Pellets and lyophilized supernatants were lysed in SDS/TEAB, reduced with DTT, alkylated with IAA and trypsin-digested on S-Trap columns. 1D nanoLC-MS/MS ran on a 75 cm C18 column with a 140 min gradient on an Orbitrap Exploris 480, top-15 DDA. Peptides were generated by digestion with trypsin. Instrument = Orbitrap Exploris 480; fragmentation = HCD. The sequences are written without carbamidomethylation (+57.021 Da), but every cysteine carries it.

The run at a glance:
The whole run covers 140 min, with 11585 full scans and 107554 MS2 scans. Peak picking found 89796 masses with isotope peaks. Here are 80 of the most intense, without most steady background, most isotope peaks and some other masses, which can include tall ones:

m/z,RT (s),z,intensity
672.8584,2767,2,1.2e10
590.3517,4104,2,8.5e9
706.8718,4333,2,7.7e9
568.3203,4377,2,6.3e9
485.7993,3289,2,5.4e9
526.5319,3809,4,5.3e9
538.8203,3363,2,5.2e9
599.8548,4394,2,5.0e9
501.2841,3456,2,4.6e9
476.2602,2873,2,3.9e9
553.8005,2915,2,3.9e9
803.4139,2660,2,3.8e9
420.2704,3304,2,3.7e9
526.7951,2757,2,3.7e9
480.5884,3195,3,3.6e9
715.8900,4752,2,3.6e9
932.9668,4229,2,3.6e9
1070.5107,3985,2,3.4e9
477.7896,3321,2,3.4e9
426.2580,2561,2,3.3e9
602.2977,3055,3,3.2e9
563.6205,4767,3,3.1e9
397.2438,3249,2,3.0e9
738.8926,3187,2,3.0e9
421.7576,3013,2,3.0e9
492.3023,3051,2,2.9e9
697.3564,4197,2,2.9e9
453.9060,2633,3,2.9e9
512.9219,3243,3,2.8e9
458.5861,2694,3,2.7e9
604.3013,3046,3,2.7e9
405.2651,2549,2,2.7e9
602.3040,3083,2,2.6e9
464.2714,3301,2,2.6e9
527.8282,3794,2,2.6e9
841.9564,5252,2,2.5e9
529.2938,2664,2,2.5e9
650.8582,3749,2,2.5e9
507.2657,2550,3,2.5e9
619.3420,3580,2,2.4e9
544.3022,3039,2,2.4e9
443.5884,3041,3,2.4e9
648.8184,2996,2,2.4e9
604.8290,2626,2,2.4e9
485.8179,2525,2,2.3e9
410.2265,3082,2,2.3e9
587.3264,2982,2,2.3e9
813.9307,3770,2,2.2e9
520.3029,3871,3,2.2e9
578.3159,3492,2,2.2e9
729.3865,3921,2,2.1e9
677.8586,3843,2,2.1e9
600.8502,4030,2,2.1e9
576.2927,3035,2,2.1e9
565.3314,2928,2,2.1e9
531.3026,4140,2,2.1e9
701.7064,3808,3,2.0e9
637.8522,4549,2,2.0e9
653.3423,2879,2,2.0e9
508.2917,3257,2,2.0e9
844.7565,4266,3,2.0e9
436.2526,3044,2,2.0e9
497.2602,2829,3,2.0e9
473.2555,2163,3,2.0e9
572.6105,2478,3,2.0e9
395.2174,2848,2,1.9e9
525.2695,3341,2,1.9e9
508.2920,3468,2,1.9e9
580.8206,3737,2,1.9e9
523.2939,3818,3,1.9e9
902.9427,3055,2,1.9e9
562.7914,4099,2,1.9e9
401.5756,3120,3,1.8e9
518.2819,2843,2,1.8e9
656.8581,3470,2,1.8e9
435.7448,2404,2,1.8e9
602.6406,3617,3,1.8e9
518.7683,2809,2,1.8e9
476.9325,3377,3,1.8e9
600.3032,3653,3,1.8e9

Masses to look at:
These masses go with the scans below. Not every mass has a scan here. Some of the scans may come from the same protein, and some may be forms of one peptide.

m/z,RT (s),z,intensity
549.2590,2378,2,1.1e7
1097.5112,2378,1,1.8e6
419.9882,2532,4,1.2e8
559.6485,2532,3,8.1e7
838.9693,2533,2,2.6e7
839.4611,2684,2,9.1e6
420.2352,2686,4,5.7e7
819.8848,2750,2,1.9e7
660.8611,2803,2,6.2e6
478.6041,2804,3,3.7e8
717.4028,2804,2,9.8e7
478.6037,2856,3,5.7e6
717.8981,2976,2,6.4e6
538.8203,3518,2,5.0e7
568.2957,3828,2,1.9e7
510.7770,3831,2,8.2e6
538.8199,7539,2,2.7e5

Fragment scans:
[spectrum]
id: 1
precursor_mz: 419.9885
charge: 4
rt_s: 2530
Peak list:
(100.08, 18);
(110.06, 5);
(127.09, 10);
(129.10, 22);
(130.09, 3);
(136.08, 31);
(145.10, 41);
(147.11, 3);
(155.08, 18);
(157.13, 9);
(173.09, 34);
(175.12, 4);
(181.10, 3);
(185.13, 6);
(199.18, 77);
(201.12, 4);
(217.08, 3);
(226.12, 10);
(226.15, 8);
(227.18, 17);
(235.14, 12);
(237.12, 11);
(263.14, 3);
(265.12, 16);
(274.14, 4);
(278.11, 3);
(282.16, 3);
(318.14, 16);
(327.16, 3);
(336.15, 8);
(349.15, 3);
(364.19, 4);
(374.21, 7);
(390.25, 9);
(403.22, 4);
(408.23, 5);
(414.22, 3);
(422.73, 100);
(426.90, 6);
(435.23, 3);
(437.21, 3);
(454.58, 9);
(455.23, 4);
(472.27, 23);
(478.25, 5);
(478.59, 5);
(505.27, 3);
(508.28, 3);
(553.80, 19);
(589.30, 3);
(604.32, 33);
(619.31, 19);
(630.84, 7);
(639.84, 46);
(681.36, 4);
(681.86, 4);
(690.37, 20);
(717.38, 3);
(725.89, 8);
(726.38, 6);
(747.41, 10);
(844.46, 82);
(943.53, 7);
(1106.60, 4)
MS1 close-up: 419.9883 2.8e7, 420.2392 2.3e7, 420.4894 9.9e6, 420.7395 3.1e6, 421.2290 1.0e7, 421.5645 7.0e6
Interpretation: LIATATYVPKNDKSR
Estimated confidence: 99%
Ions assigned:
y7(2+): 422.73
y7: 844.46
a2: 199.18
y11(2+): 639.84
internal-AT-28: 145.10
internal-AT: 173.09
y10(2+): 604.32
immonium Y: 136.08
y8(2+): 472.27
y12(2+): 690.37
y9(2+): 553.80
y5: 619.31
internal-AT-18: 155.08
b2: 227.18
internal-ATY-18: 318.14
internal-TY: 265.12
internal-YV-28: 235.14
internal-TY-28: 237.12
y6: 747.41
y3: 390.25
internal-IA-28: 157.13
y13(2+): 725.89
internal-ATY: 336.15
y11-18(2+): 630.84
y6(2+): 374.21
y8: 943.53
y11(3+): 426.90
internal-IA: 185.13
y12-17(2+): 681.86
y10(3+): 403.22
y1: 175.12
y9: 1106.60
internal-TYV: 364.19
internal-TAT: 274.14
y12-18(2+): 681.36
internal-ATYV: 435.23
y7-17(2+): 414.22
internal-TATY: 437.21
y4: 505.27
internal-YV: 263.14
y7(3+): 282.16

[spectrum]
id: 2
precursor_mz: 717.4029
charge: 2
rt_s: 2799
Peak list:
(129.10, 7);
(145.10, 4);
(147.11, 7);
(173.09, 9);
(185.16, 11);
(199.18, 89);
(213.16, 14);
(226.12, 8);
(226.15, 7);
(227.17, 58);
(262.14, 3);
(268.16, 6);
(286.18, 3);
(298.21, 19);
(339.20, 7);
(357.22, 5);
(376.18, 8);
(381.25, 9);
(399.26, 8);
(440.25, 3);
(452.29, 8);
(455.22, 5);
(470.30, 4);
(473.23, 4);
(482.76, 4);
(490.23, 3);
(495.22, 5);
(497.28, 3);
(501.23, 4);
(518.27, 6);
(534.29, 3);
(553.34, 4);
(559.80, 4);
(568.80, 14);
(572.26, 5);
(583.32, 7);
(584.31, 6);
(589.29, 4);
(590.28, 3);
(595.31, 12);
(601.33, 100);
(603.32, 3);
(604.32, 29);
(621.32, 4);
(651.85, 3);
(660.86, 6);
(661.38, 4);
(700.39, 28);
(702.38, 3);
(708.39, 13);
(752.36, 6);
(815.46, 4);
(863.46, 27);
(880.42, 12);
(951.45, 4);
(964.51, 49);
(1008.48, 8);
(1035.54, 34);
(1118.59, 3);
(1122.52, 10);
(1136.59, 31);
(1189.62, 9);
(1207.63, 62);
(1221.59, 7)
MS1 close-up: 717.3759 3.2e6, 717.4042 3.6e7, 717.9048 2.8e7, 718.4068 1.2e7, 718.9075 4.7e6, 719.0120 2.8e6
Relative to scan 1, this peptide measures about 243.13 Da lighter. Shared peaks include scan 1's b2. Shifted by that mass: that scan's y3 to 147.11 (y1 here), y4 to 262.14 (y2 here), y5 to 376.18 (y3 here), y7 to 601.33 (y5 here), y8 to 700.39 (y6 here).
Interpretation: LIATATYVPKNDK
Estimated confidence: 99%
Ions assigned:
y5: 601.33
a2: 199.18
y11: 1207.63
b2: 227.17
y8: 964.51
y9: 1035.54
y10: 1136.59
y11(2+): 604.32
y6: 700.39
y7: 863.46
b3: 298.21
y10(2+): 568.80
parent-18(2+): 708.39
y11-18(2+): 595.31
b4-18: 381.25
internal-AT: 173.09
y11-18: 1189.62
b4: 399.26
y3: 376.18
b5-18: 452.29
y1-18: 129.10
y5-18: 583.32
y1: 147.11
internal-PK: 226.15
y12(2+): 660.86
y9(2+): 518.27
internal-IAT-18: 268.16
y5-17: 584.31
internal-PKND: 455.22
internal-IATA: 357.22
b6-18: 553.34
b8-18: 815.46
internal-AT-28: 145.10
y10-18(2+): 559.80
y8(2+): 482.76
b5: 470.30
internal-IAT: 286.18
y12-18(2+): 651.85
y2: 262.14
y10-18: 1118.59
Apparently also in the isolation window: IVVNGAGASAVSCTK/2 at m/z 717.37, with b2 213.16, y4 495.22, y7 752.36, y9 880.42, y10 951.45, y11 1008.48, y12 1122.52, y13 1221.59

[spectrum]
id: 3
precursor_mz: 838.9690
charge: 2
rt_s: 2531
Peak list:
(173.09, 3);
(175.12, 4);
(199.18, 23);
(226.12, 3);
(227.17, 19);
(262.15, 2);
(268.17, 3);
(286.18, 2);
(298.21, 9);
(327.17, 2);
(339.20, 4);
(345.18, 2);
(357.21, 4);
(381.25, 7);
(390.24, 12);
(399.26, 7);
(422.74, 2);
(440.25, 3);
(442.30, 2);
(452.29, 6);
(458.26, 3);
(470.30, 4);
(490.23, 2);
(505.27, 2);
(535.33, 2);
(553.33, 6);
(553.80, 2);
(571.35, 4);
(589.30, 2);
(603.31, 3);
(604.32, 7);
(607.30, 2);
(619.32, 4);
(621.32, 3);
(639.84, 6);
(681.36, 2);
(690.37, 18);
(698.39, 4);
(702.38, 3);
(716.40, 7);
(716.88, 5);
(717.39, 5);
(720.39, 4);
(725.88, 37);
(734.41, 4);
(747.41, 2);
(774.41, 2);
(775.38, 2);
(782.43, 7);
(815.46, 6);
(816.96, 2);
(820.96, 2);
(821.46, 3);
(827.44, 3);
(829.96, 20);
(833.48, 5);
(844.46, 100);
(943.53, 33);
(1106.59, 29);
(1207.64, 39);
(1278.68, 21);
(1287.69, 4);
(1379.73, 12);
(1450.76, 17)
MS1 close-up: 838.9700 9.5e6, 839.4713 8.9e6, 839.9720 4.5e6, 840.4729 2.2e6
Same neutral mass as scan 1, at another charge and at about the same time. The peaks in common include scan 1's y7(2+), y8, y9, y9(2+), y10(2+), y11(2+), y12(2+) and y13(2+).
Interpretation: LIATATYVPKNDKSR
Estimated confidence: 99%
Ions assigned:
y7: 844.46
y10: 1207.64
y13(2+): 725.88
y8: 943.53
y9: 1106.59
a2: 199.18
y11: 1278.68
parent-18(2+): 829.96
b2: 227.17
y12(2+): 690.37
y13: 1450.76
y12: 1379.73
y3: 390.24
b3: 298.21
y10(2+): 604.32
b7-18: 716.40
y14(2+): 782.43
b4-18: 381.25
b4: 399.26
b5-18: 452.29
y11(2+): 639.84
b6-18: 553.33
b8-18: 815.46
y13-18(2+): 716.88
b8: 833.48
b5: 470.30
b7: 734.41
b12: 1287.69
internal-IATA: 357.21
y1: 175.12
y5: 619.32
b6: 571.35
internal-AT: 173.09
y7-17: 827.44
internal-IAT-18: 268.17
y7(2+): 422.74
y6: 747.41
a5: 442.30
internal-ATAT: 345.18
y9(2+): 553.80
y12-18(2+): 681.36
y4: 505.27
internal-IAT: 286.18
y2: 262.15

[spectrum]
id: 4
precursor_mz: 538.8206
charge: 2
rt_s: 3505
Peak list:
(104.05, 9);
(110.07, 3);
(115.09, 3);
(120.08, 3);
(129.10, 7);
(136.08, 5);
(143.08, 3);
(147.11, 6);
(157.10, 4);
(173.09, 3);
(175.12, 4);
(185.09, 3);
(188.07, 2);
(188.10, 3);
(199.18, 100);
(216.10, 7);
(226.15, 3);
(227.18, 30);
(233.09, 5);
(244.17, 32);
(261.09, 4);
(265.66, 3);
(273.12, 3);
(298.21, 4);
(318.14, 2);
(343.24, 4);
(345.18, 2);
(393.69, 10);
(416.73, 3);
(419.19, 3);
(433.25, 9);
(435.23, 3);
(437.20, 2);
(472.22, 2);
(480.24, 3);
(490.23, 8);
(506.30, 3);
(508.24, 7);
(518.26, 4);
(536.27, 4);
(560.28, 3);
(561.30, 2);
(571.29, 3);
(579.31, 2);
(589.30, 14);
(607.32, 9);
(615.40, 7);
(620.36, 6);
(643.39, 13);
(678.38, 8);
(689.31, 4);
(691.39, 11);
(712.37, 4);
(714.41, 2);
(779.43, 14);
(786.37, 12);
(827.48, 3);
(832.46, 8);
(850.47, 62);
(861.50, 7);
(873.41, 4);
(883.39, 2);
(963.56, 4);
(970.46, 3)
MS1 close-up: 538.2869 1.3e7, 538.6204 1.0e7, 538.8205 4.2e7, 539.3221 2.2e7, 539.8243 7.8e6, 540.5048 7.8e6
Relative to scan 2, this peptide measures about 357.16 Da lighter. The peaks in common include that scan's b2, b3 and y1. Moved by the same mass: scan 2's y5 to 244.17 (y2 here), y6 to 343.24 (y3 here), y9 to 678.38 (y6 here), y10 to 779.43 (y7 here), y11 to 850.47 (y8 here).
Interpretation: LIATATYVPK
Estimated confidence: 99%
Ions assigned:
a2: 199.18
y8: 850.47
y2: 244.17
b2: 227.18
y7: 779.43
y8-18: 832.46
y6: 678.38
y1-18: 129.10
y1: 147.11
immonium Y: 136.08
y3: 343.24
b3: 298.21
internal-AT: 173.09
y2-18: 226.15
internal-ATYV: 435.23
y8-18(2+): 416.73
internal-TATY: 437.20
internal-ATAT: 345.18

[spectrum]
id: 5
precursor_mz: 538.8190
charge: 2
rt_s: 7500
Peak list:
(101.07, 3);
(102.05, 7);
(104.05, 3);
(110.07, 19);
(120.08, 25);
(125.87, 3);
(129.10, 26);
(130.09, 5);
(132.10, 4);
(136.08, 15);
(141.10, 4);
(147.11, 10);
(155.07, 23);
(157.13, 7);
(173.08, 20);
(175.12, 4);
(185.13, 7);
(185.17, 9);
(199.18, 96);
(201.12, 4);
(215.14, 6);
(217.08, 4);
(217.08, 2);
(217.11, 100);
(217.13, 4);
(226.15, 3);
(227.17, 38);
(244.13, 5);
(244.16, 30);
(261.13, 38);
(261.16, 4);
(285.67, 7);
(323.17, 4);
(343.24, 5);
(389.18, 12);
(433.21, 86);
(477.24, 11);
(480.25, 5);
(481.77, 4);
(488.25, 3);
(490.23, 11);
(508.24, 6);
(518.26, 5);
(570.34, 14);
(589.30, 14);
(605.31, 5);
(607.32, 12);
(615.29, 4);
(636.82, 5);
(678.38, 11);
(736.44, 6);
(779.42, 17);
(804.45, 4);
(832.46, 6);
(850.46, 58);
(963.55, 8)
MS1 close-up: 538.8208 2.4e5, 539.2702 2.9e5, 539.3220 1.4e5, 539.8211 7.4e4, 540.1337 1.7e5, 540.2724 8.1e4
The same precursor as scan 4, but 67 min later. The peaks in common include that scan's b2, y1, y2, y3, y6, y7 and y8.
Interpretation: LIATATYVPK
Estimated confidence: 99%
Ions assigned:
a2: 199.18
y8: 850.46
b2: 227.17
y2: 244.16
y1-18: 129.10
y7: 779.42
immonium Y: 136.08
y6: 678.38
y1: 147.11
y9: 963.55
y1-17: 130.09
y3: 343.24
y2-18: 226.15

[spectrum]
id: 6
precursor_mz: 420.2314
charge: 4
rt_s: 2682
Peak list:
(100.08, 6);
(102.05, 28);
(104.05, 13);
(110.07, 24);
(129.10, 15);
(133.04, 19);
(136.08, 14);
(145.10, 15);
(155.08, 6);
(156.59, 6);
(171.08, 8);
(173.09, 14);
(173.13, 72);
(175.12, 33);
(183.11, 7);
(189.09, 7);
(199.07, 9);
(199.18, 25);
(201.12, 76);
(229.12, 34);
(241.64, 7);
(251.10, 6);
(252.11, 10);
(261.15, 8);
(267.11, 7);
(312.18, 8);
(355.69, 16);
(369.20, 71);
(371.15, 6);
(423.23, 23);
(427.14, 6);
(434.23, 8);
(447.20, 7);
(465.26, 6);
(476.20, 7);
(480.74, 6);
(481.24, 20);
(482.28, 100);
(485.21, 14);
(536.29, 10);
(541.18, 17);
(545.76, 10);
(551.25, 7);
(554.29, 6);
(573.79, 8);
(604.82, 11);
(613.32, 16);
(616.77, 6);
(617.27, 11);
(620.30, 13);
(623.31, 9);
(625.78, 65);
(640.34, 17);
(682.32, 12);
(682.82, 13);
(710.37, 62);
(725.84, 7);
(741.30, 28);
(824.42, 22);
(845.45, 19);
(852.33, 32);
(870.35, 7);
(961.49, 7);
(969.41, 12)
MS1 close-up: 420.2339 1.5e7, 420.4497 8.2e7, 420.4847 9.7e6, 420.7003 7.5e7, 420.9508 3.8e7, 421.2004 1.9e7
Relative to scan 1, this peptide measures about 0.97 Da heavier. Recurring here: that scan's y1. Moved by the same mass, divided by the ion's charge: that scan's y5 to 620.30, y7 to 845.45, y7(2+) to 423.23, y9(2+) to 554.29, y10(2+) to 604.82.
Interpretation: LIATATYVPKN[Deamidated]DKSR
Estimated confidence: 75%
Not ruled out: something else - 25%
Ions assigned:
y1: 175.12
a2: 199.18
y7(2+): 423.23
y7: 845.45
y11(2+): 640.34
immonium Y: 136.08
y5: 620.30
y10(2+): 604.82
y9(2+): 554.29

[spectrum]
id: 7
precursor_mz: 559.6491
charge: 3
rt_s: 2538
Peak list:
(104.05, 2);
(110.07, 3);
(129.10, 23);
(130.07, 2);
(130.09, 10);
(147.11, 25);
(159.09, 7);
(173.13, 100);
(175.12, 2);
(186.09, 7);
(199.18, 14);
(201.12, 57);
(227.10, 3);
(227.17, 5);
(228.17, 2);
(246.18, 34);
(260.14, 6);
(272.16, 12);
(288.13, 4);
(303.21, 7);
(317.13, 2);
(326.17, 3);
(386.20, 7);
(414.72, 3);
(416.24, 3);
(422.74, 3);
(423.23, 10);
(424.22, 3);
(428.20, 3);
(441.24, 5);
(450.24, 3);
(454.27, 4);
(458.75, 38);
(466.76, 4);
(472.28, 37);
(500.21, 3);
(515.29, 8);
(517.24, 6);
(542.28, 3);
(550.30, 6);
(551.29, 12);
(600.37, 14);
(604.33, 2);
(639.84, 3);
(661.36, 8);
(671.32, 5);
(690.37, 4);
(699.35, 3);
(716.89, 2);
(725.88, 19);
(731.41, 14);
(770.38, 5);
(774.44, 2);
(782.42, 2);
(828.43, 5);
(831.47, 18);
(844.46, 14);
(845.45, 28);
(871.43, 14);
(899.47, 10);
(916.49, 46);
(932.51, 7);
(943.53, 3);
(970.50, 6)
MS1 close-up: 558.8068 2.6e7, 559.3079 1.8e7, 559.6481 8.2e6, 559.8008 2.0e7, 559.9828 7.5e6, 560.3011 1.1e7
The same neutral mass as scan 1, in a different charge state and at about the same time. Shared peaks include scan 1's y1, y7, y7(2+), y8, y10(2+), y11(2+), y12(2+) and y13(2+).
Interpretation: LIATATYVPKNDKSR
Estimated confidence: 99%
Ions assigned:
y13(2+): 725.88
y7: 844.46
a2: 199.18
b2: 227.17
y12(2+): 690.37
y8: 943.53
y11(2+): 639.84
y7(2+): 422.74
y14(2+): 782.42
y10(2+): 604.33
y1: 175.12
y13-18(2+): 716.89
Apparently also in the isolation window: WTGLTAADKR/2 at m/z 559.80, with b2 288.13, y2 303.21, y6 661.36, y7 774.44, y8 831.47, y9 932.51

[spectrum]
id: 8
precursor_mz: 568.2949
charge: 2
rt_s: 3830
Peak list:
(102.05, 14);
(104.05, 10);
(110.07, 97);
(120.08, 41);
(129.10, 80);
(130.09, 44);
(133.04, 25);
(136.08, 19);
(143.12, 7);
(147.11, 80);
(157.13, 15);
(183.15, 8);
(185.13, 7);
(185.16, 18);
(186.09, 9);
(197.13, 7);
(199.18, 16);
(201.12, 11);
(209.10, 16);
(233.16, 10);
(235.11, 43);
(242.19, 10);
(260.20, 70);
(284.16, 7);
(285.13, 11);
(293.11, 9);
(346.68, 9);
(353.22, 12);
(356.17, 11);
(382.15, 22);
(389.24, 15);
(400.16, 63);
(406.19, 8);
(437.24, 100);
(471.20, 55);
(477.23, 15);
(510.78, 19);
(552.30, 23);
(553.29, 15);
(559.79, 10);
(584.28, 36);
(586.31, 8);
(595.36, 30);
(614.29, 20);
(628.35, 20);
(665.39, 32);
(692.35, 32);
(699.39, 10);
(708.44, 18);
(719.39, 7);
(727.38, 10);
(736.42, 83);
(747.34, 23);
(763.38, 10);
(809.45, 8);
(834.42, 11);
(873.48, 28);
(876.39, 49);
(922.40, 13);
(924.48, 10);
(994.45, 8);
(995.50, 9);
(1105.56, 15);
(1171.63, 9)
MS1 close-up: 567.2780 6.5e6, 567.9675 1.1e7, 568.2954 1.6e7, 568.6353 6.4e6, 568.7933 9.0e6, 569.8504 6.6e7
Interpretation: DFHAIYELK
Estimated confidence: 99%
Ions assigned:
y7(2+): 437.24
immonium H: 110.07
y6: 736.42
y1-18: 129.10
y1: 147.11
y2: 260.20
b3: 400.16
b4: 471.20
b7: 876.39
y1-17: 130.09
a2: 235.11
immonium F: 120.08
b5: 584.28
y5: 665.39
y7: 873.48
y4: 552.30
b6: 747.34
b3-18: 382.15
y8(2+): 510.78
immonium Y: 136.08
internal-HA: 209.10
y3: 389.24
internal-AIYE: 477.23
internal-AI-28: 157.13
immonium E: 102.05
internal-FHA: 356.17
internal-FH: 285.13
y2-18: 242.19
internal-YE: 293.11
internal-IYE: 406.19
internal-AI: 185.13

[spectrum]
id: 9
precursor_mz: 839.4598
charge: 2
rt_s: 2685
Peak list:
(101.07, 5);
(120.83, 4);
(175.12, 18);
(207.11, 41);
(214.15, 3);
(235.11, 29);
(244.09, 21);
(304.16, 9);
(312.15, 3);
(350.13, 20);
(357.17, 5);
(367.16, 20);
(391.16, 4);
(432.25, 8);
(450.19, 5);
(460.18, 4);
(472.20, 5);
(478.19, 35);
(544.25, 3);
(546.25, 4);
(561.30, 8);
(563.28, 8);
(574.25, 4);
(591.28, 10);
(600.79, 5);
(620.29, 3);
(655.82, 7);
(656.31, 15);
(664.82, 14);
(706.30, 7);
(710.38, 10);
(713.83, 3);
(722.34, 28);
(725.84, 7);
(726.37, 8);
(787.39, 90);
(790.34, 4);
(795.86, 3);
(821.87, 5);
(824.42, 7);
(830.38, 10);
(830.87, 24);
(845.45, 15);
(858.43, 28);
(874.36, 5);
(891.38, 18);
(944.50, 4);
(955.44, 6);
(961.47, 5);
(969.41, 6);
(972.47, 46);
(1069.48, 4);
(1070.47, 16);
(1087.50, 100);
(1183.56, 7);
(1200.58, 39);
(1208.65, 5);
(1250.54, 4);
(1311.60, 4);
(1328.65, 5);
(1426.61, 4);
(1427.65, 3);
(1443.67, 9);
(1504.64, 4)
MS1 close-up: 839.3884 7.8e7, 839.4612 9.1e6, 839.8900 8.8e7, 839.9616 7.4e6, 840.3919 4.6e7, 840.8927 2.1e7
Interpretation: LIATATYVPKN[Deamidated]DKSR
Estimated confidence: 40%
Not ruled out: something else - 60%
Ions assigned:
y1: 175.12
y7: 845.45
y13(2+): 726.37
y10: 1208.65
y8: 944.50
y5: 620.29

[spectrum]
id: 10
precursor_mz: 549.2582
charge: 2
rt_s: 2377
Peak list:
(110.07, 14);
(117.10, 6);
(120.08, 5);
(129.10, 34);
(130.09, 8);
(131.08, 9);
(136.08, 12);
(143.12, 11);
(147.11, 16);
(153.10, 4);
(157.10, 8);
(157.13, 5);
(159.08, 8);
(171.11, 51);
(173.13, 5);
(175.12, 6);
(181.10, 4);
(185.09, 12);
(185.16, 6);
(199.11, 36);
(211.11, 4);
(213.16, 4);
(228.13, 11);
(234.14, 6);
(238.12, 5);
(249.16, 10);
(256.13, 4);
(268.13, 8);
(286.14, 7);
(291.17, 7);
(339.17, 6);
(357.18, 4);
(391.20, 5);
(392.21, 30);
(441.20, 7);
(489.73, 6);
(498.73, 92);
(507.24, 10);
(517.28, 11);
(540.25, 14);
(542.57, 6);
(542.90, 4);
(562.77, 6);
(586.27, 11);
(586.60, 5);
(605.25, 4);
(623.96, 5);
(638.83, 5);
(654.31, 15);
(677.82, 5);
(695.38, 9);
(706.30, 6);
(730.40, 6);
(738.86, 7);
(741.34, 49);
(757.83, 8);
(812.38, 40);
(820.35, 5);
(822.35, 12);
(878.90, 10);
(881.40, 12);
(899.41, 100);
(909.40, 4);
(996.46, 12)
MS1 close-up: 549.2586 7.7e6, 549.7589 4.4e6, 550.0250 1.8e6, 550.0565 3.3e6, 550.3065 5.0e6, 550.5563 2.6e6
Interpretation: TPSASFDTGSK
Estimated confidence: 99%
Ions assigned:
y9: 899.41
y10(2+): 498.73
a2: 171.11
y7: 741.34
y8: 812.38
b2: 199.11
y1-18: 129.10
y4: 392.21
y1: 147.11
y6: 654.31
parent-18(2+): 540.25
y9-18: 881.40
internal-PS: 185.09
y10: 996.46
y5: 507.24
internal-SA-28: 131.08
internal-PS-28: 157.10
y1-17: 130.09
internal-SA: 159.08
b3-18: 268.13
y9-18(2+): 441.20
b3: 286.14
y3: 291.17
y10-18(2+): 489.73
b7: 706.30
b4-18: 339.17
y2: 234.14
internal-PSA-18: 238.12
immonium F: 120.08
b4: 357.18
internal-PSA: 256.13
b2-18: 181.10

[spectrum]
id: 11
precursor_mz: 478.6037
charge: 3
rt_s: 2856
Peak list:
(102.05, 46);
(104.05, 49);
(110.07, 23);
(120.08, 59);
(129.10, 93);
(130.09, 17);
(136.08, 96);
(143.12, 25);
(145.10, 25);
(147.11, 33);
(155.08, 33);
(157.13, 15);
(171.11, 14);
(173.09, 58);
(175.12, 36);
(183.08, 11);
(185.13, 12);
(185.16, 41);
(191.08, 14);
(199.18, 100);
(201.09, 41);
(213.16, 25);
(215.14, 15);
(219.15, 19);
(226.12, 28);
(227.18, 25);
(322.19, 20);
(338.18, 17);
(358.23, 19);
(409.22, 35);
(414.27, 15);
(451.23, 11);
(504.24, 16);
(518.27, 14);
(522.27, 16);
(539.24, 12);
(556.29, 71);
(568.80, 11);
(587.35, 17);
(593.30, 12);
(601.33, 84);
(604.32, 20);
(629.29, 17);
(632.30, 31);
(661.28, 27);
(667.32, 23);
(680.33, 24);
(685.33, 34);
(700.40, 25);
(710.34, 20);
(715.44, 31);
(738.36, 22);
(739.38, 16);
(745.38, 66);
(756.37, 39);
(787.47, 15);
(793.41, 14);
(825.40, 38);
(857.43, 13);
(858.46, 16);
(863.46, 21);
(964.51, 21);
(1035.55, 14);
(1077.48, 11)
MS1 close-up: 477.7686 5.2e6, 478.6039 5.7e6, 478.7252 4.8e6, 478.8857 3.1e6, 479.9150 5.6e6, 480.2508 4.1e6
Same neutral mass as scan 2, in a different charge state. Recurring here: scan 2's y5, y6, y7, y8, y9, y9(2+), y10(2+) and y11(2+).
Interpretation: LIATATYVPKNDK
Estimated confidence: 99%
Ions assigned:
a2: 199.18
immonium Y: 136.08
y1-18: 129.10
y5: 601.33
y1: 147.11
y6: 700.40
b2: 227.18
y7: 863.46
y8: 964.51
y11(2+): 604.32
y1-17: 130.09
y9: 1035.55
y9(2+): 518.27
y10(2+): 568.80
Apparently also in the isolation window: IPM[Oxidation]HEMSAAEFR/3 at m/z 478.89, with y1 175.12, y2 322.19, y4 522.27, y5 593.30, y6 680.33, y9 1077.48

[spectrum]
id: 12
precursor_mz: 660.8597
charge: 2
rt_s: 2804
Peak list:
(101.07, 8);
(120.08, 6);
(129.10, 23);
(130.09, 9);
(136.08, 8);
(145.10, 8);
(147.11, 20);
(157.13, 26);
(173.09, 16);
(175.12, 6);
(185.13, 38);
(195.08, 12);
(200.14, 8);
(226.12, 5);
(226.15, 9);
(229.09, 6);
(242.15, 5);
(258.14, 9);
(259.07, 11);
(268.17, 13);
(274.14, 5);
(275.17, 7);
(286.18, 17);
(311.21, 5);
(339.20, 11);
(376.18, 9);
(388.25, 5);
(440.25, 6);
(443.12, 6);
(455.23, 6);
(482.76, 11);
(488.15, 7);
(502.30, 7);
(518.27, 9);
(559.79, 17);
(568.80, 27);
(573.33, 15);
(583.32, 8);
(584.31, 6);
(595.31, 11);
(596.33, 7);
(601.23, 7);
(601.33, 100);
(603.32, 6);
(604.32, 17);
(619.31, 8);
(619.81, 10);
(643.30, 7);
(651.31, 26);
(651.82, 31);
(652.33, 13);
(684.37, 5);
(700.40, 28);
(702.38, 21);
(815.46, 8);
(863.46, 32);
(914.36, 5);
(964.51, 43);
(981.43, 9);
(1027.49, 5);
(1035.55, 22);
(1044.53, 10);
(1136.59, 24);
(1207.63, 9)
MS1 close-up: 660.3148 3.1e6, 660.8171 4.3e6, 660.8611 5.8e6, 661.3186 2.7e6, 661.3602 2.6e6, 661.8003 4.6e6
Relative to scan 11, the neutral mass is about 113.08 Da lighter. Shared peaks include that scan's y5, y6, y7, y8, y9, y9(2+), y10(2+) and y11(2+).
Interpretation: IATATYVPKNDK
Estimated confidence: 99%
Ions assigned:
y5: 601.33
y8: 964.51
b2: 185.13
y7: 863.46
y6: 700.40
y10(2+): 568.80
a2: 157.13
y10: 1136.59
y1-18: 129.10
y9: 1035.55
b7-18: 702.38
y1: 147.11
y10-18(2+): 559.79
b3: 286.18
y11(2+): 604.32
internal-AT: 173.09
b3-18: 268.17
y11-18(2+): 595.31
b4-18: 339.20
y8(2+): 482.76
y3: 376.18
y1-17: 130.09
y11: 1207.63
y9(2+): 518.27
internal-PK: 226.15
internal-AT-28: 145.10
immonium Y: 136.08
y5-18: 583.32
b5-18: 440.25
y5-17: 584.31
b6-18: 603.32
internal-TAT: 274.14

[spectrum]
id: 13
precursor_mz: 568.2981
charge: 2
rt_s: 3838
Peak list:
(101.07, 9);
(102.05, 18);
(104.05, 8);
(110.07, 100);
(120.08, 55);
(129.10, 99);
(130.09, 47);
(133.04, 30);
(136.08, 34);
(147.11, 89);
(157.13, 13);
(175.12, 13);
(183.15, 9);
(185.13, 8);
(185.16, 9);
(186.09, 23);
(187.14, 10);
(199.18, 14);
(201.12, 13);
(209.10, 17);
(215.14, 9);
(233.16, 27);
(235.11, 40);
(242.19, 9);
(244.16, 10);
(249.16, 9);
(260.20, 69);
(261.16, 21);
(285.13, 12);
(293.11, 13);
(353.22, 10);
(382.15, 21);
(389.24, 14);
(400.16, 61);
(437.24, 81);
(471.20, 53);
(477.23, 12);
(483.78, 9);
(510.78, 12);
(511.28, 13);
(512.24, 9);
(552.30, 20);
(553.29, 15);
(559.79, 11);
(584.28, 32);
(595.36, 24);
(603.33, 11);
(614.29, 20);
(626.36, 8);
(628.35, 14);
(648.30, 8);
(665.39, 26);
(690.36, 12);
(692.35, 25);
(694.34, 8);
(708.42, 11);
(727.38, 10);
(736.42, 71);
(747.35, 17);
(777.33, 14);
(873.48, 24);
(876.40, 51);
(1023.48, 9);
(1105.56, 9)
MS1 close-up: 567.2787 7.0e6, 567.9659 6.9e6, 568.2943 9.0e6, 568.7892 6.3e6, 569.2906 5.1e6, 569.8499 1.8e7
The same precursor as scan 8 and at about the same time. The peaks in common include that scan's y2, y3, y4, y5, y6, y7, y7(2+) and y8(2+).
Interpretation: DFHAIYELK
Estimated confidence: 90%
Ions assigned:
immonium H: 110.07
y1-18: 129.10
y1: 147.11
y7(2+): 437.24
y6: 736.42
y2: 260.20
b3: 400.16
immonium F: 120.08
b4: 471.20
b7: 876.40
y1-17: 130.09
a2: 235.11
immonium Y: 136.08
b5: 584.28
y5: 665.39
y7: 873.48
b3-18: 382.15
y4: 552.30
immonium E: 102.05
b6: 747.35
internal-HA: 209.10
y3: 389.24
internal-YE: 293.11
internal-AI-28: 157.13
y8(2+) M+1: 511.28
internal-FH: 285.13
y8(2+): 510.78
internal-AIYE: 477.23
y2-18: 242.19
internal-AI: 185.13

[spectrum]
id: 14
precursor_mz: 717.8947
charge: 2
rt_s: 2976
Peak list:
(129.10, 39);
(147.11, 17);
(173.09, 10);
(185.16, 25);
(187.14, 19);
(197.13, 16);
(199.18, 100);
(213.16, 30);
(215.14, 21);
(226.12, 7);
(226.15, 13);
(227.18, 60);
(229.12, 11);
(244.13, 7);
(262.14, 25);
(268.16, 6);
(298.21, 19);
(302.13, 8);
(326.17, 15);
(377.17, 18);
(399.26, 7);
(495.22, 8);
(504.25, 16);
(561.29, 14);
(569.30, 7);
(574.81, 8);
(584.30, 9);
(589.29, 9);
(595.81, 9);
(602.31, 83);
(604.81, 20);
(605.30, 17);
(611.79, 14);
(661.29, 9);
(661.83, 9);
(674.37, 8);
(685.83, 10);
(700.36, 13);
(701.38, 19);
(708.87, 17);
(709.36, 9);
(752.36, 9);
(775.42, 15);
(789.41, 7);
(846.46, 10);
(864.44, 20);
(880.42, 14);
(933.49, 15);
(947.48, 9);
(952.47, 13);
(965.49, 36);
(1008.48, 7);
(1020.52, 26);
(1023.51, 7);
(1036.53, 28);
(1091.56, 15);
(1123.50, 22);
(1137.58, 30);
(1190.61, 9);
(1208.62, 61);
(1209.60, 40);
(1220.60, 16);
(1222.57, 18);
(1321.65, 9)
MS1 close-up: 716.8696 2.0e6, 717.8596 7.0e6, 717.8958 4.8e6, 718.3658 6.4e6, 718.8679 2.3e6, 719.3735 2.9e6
Compared with scan 2, the neutral mass is about 0.98 Da heavier. Recurring here: that scan's b2, b3, b4, y1 and y2. Moved by the same mass: that scan's y3 to 377.17, y5 to 602.31, y6 to 701.38, y7 to 864.44, y8 to 965.49.
Interpretation: LIATATYVPKN[Deamidated]DK
Estimated confidence: 99%
Ions assigned:
a2: 199.18
y5: 602.31
y11: 1208.62
b2: 227.18
y1-18: 129.10
y8: 965.49
y10: 1137.58
y9: 1036.53
y2: 262.14
y7: 864.44
y11(2+): 604.81
y6: 701.38
b3: 298.21
y3: 377.17
y1: 147.11
internal-VP: 197.13
internal-PK: 226.15
internal-AT: 173.09
y11-18: 1190.61
y11-18(2+): 595.81
y8-18: 947.48
y5-18: 584.30
b4: 399.26
y2-18: 244.13

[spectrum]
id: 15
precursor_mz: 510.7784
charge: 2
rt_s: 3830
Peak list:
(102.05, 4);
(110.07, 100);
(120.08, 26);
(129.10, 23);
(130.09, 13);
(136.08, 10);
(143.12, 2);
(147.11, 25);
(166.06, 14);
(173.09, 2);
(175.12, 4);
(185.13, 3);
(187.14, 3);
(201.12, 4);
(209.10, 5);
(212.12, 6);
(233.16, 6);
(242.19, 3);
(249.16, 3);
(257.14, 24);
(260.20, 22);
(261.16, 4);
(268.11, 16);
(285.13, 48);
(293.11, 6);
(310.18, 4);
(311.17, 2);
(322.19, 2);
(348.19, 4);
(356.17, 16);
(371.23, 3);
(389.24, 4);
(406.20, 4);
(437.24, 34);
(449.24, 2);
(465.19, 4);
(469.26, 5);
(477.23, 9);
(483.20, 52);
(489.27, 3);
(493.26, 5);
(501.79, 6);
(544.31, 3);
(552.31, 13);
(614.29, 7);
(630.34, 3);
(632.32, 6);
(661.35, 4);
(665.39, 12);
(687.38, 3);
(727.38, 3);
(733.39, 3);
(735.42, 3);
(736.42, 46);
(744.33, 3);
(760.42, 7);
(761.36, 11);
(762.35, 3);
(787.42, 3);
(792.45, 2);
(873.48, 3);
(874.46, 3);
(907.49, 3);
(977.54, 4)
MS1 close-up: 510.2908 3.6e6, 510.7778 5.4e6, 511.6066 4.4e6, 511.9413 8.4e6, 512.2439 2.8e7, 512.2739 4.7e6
Compared with scan 8, this peptide measures about 115.03 Da lighter. Recurring here: scan 8's y1, y2, y3, y4, y5, y6, y7 and y7(2+). Moved by the same mass: scan 8's b3 to 285.13 (b2 here), b4 to 356.17 (b3 here), b5 to 469.26 (b4 here), b6 to 632.32 (b5 here), b7 to 761.36 (b6 here).
Interpretation: FHAIYELK
Estimated confidence: 99%
Ions assigned:
immonium H: 110.07
b2: 285.13
y6: 736.42
y7(2+): 437.24
immonium F: 120.08
y1: 147.11
a2: 257.14
y1-18: 129.10
y2: 260.20
b3: 356.17
y4: 552.31
y1-17: 130.09
y5: 665.39
b6: 761.36
immonium Y: 136.08
internal-AIYE: 477.23
b5: 632.32
internal-YE: 293.11
b4: 469.26
internal-HA: 209.10
internal-IYE: 406.20
internal-AIY: 348.19
y3: 389.24
immonium E: 102.05
y7: 873.48
y3-18: 371.23
y2-18: 242.19
internal-AI: 185.13
internal-HAI: 322.19

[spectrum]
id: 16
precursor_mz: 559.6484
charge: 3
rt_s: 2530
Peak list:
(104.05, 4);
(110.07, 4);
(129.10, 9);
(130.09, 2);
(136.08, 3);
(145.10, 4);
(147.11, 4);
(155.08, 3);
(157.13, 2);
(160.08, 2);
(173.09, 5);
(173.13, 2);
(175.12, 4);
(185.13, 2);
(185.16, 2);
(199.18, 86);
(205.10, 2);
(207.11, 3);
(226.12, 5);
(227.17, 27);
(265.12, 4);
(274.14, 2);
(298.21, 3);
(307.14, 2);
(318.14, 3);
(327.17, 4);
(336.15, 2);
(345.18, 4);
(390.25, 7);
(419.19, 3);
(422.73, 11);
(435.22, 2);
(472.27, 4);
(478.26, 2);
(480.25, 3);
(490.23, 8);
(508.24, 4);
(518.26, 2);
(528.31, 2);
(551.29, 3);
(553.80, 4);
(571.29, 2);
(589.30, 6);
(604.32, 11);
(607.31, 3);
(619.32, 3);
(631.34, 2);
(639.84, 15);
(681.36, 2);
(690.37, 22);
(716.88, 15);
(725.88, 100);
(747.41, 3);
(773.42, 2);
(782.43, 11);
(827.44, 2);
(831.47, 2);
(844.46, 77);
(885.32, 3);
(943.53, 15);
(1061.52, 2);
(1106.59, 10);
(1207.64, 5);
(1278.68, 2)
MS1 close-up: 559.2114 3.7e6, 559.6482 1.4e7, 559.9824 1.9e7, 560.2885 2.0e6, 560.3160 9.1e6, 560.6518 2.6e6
Same neutral mass as scan 3, in a different charge state and at about the same time. Recurring here: scan 3's y9(2+), y10, y10(2+), y11, y11(2+), y12(2+), y13(2+) and y14(2+).
Interpretation: LIATATYVPKNDKSR
Estimated confidence: 99%
Ions assigned:
y13(2+): 725.88
a2: 199.18
y7: 844.46
b2: 227.17
y12(2+): 690.37
y8: 943.53
y11(2+): 639.84
y13-18(2+): 716.88
y14(2+): 782.43
y7(2+): 422.73
y10(2+): 604.32
y9: 1106.59
y3: 390.25
internal-AT: 173.09
y10: 1207.64
y9(2+): 553.80
internal-AT-28: 145.10
internal-ATAT: 345.18
y8(2+): 472.27
y1: 175.12
internal-TY: 265.12
internal-ATY-18: 318.14
b3: 298.21
immonium Y: 136.08
y5: 619.32
y6: 747.41
internal-AT-18: 155.08
y7-17: 827.44
y14-18(2+): 773.42
y11: 1278.68
y12-18(2+): 681.36
internal-IA: 185.13
internal-ATYV: 435.22
internal-IA-28: 157.13
internal-ATY: 336.15
internal-TAT: 274.14

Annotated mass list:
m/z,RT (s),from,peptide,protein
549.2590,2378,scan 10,TPSASFDTGSK,DUF4988 domain-containing protein (A0A412P9Z9)
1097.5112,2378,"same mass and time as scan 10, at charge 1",TPSASFDTGSK,DUF4988 domain-containing protein (A0A412P9Z9)
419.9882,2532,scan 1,LIATATYVPKNDKSR,DUF4988 domain-containing protein (A0A412P9Z9)
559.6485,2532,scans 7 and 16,LIATATYVPKNDKSR,DUF4988 domain-containing protein (A0A412P9Z9)
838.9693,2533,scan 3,LIATATYVPKNDKSR,DUF4988 domain-containing protein (A0A412P9Z9)
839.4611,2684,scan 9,LIATATYVPKN[Deamidated]DKSR (only a guess),"DUF4988 domain-containing protein (A0A412P9Z9), if the peptide is right"
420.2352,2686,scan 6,LIATATYVPKN[Deamidated]DKSR (uncertain),"DUF4988 domain-containing protein (A0A412P9Z9), if the peptide is right"
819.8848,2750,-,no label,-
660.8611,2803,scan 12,IATATYVPKNDK,DUF4988 domain-containing protein (A0A412P9Z9)
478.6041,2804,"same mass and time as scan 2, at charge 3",LIATATYVPKNDK,DUF4988 domain-containing protein (A0A412P9Z9)
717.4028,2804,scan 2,LIATATYVPKNDK,DUF4988 domain-containing protein (A0A412P9Z9)
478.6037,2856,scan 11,LIATATYVPKNDK,DUF4988 domain-containing protein (A0A412P9Z9)
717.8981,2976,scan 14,LIATATYVPKN[Deamidated]DK,DUF4988 domain-containing protein (A0A412P9Z9)
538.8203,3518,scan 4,LIATATYVPK,DUF4988 domain-containing protein (A0A412P9Z9)
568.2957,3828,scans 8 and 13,DFHAIYELK,DUF4988 domain-containing protein (A0A412P9Z9)
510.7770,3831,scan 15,FHAIYELK,DUF4988 domain-containing protein (A0A412P9Z9)
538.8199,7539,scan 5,LIATATYVPK,DUF4988 domain-containing protein (A0A412P9Z9)

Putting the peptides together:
- Scans 1, 2, 3, 4, 5, 7, 8, 10, 11, 12, 13, 14, 15 and 16: 7 peptides of DUF4988 domain-containing protein (DWX27_08200, A0A412P9Z9, Bacteroides intestinalis). These scans cover residues 554-562, 619-633 and 646-656 of its 963 residues. Scans 6 and 9 may belong here too.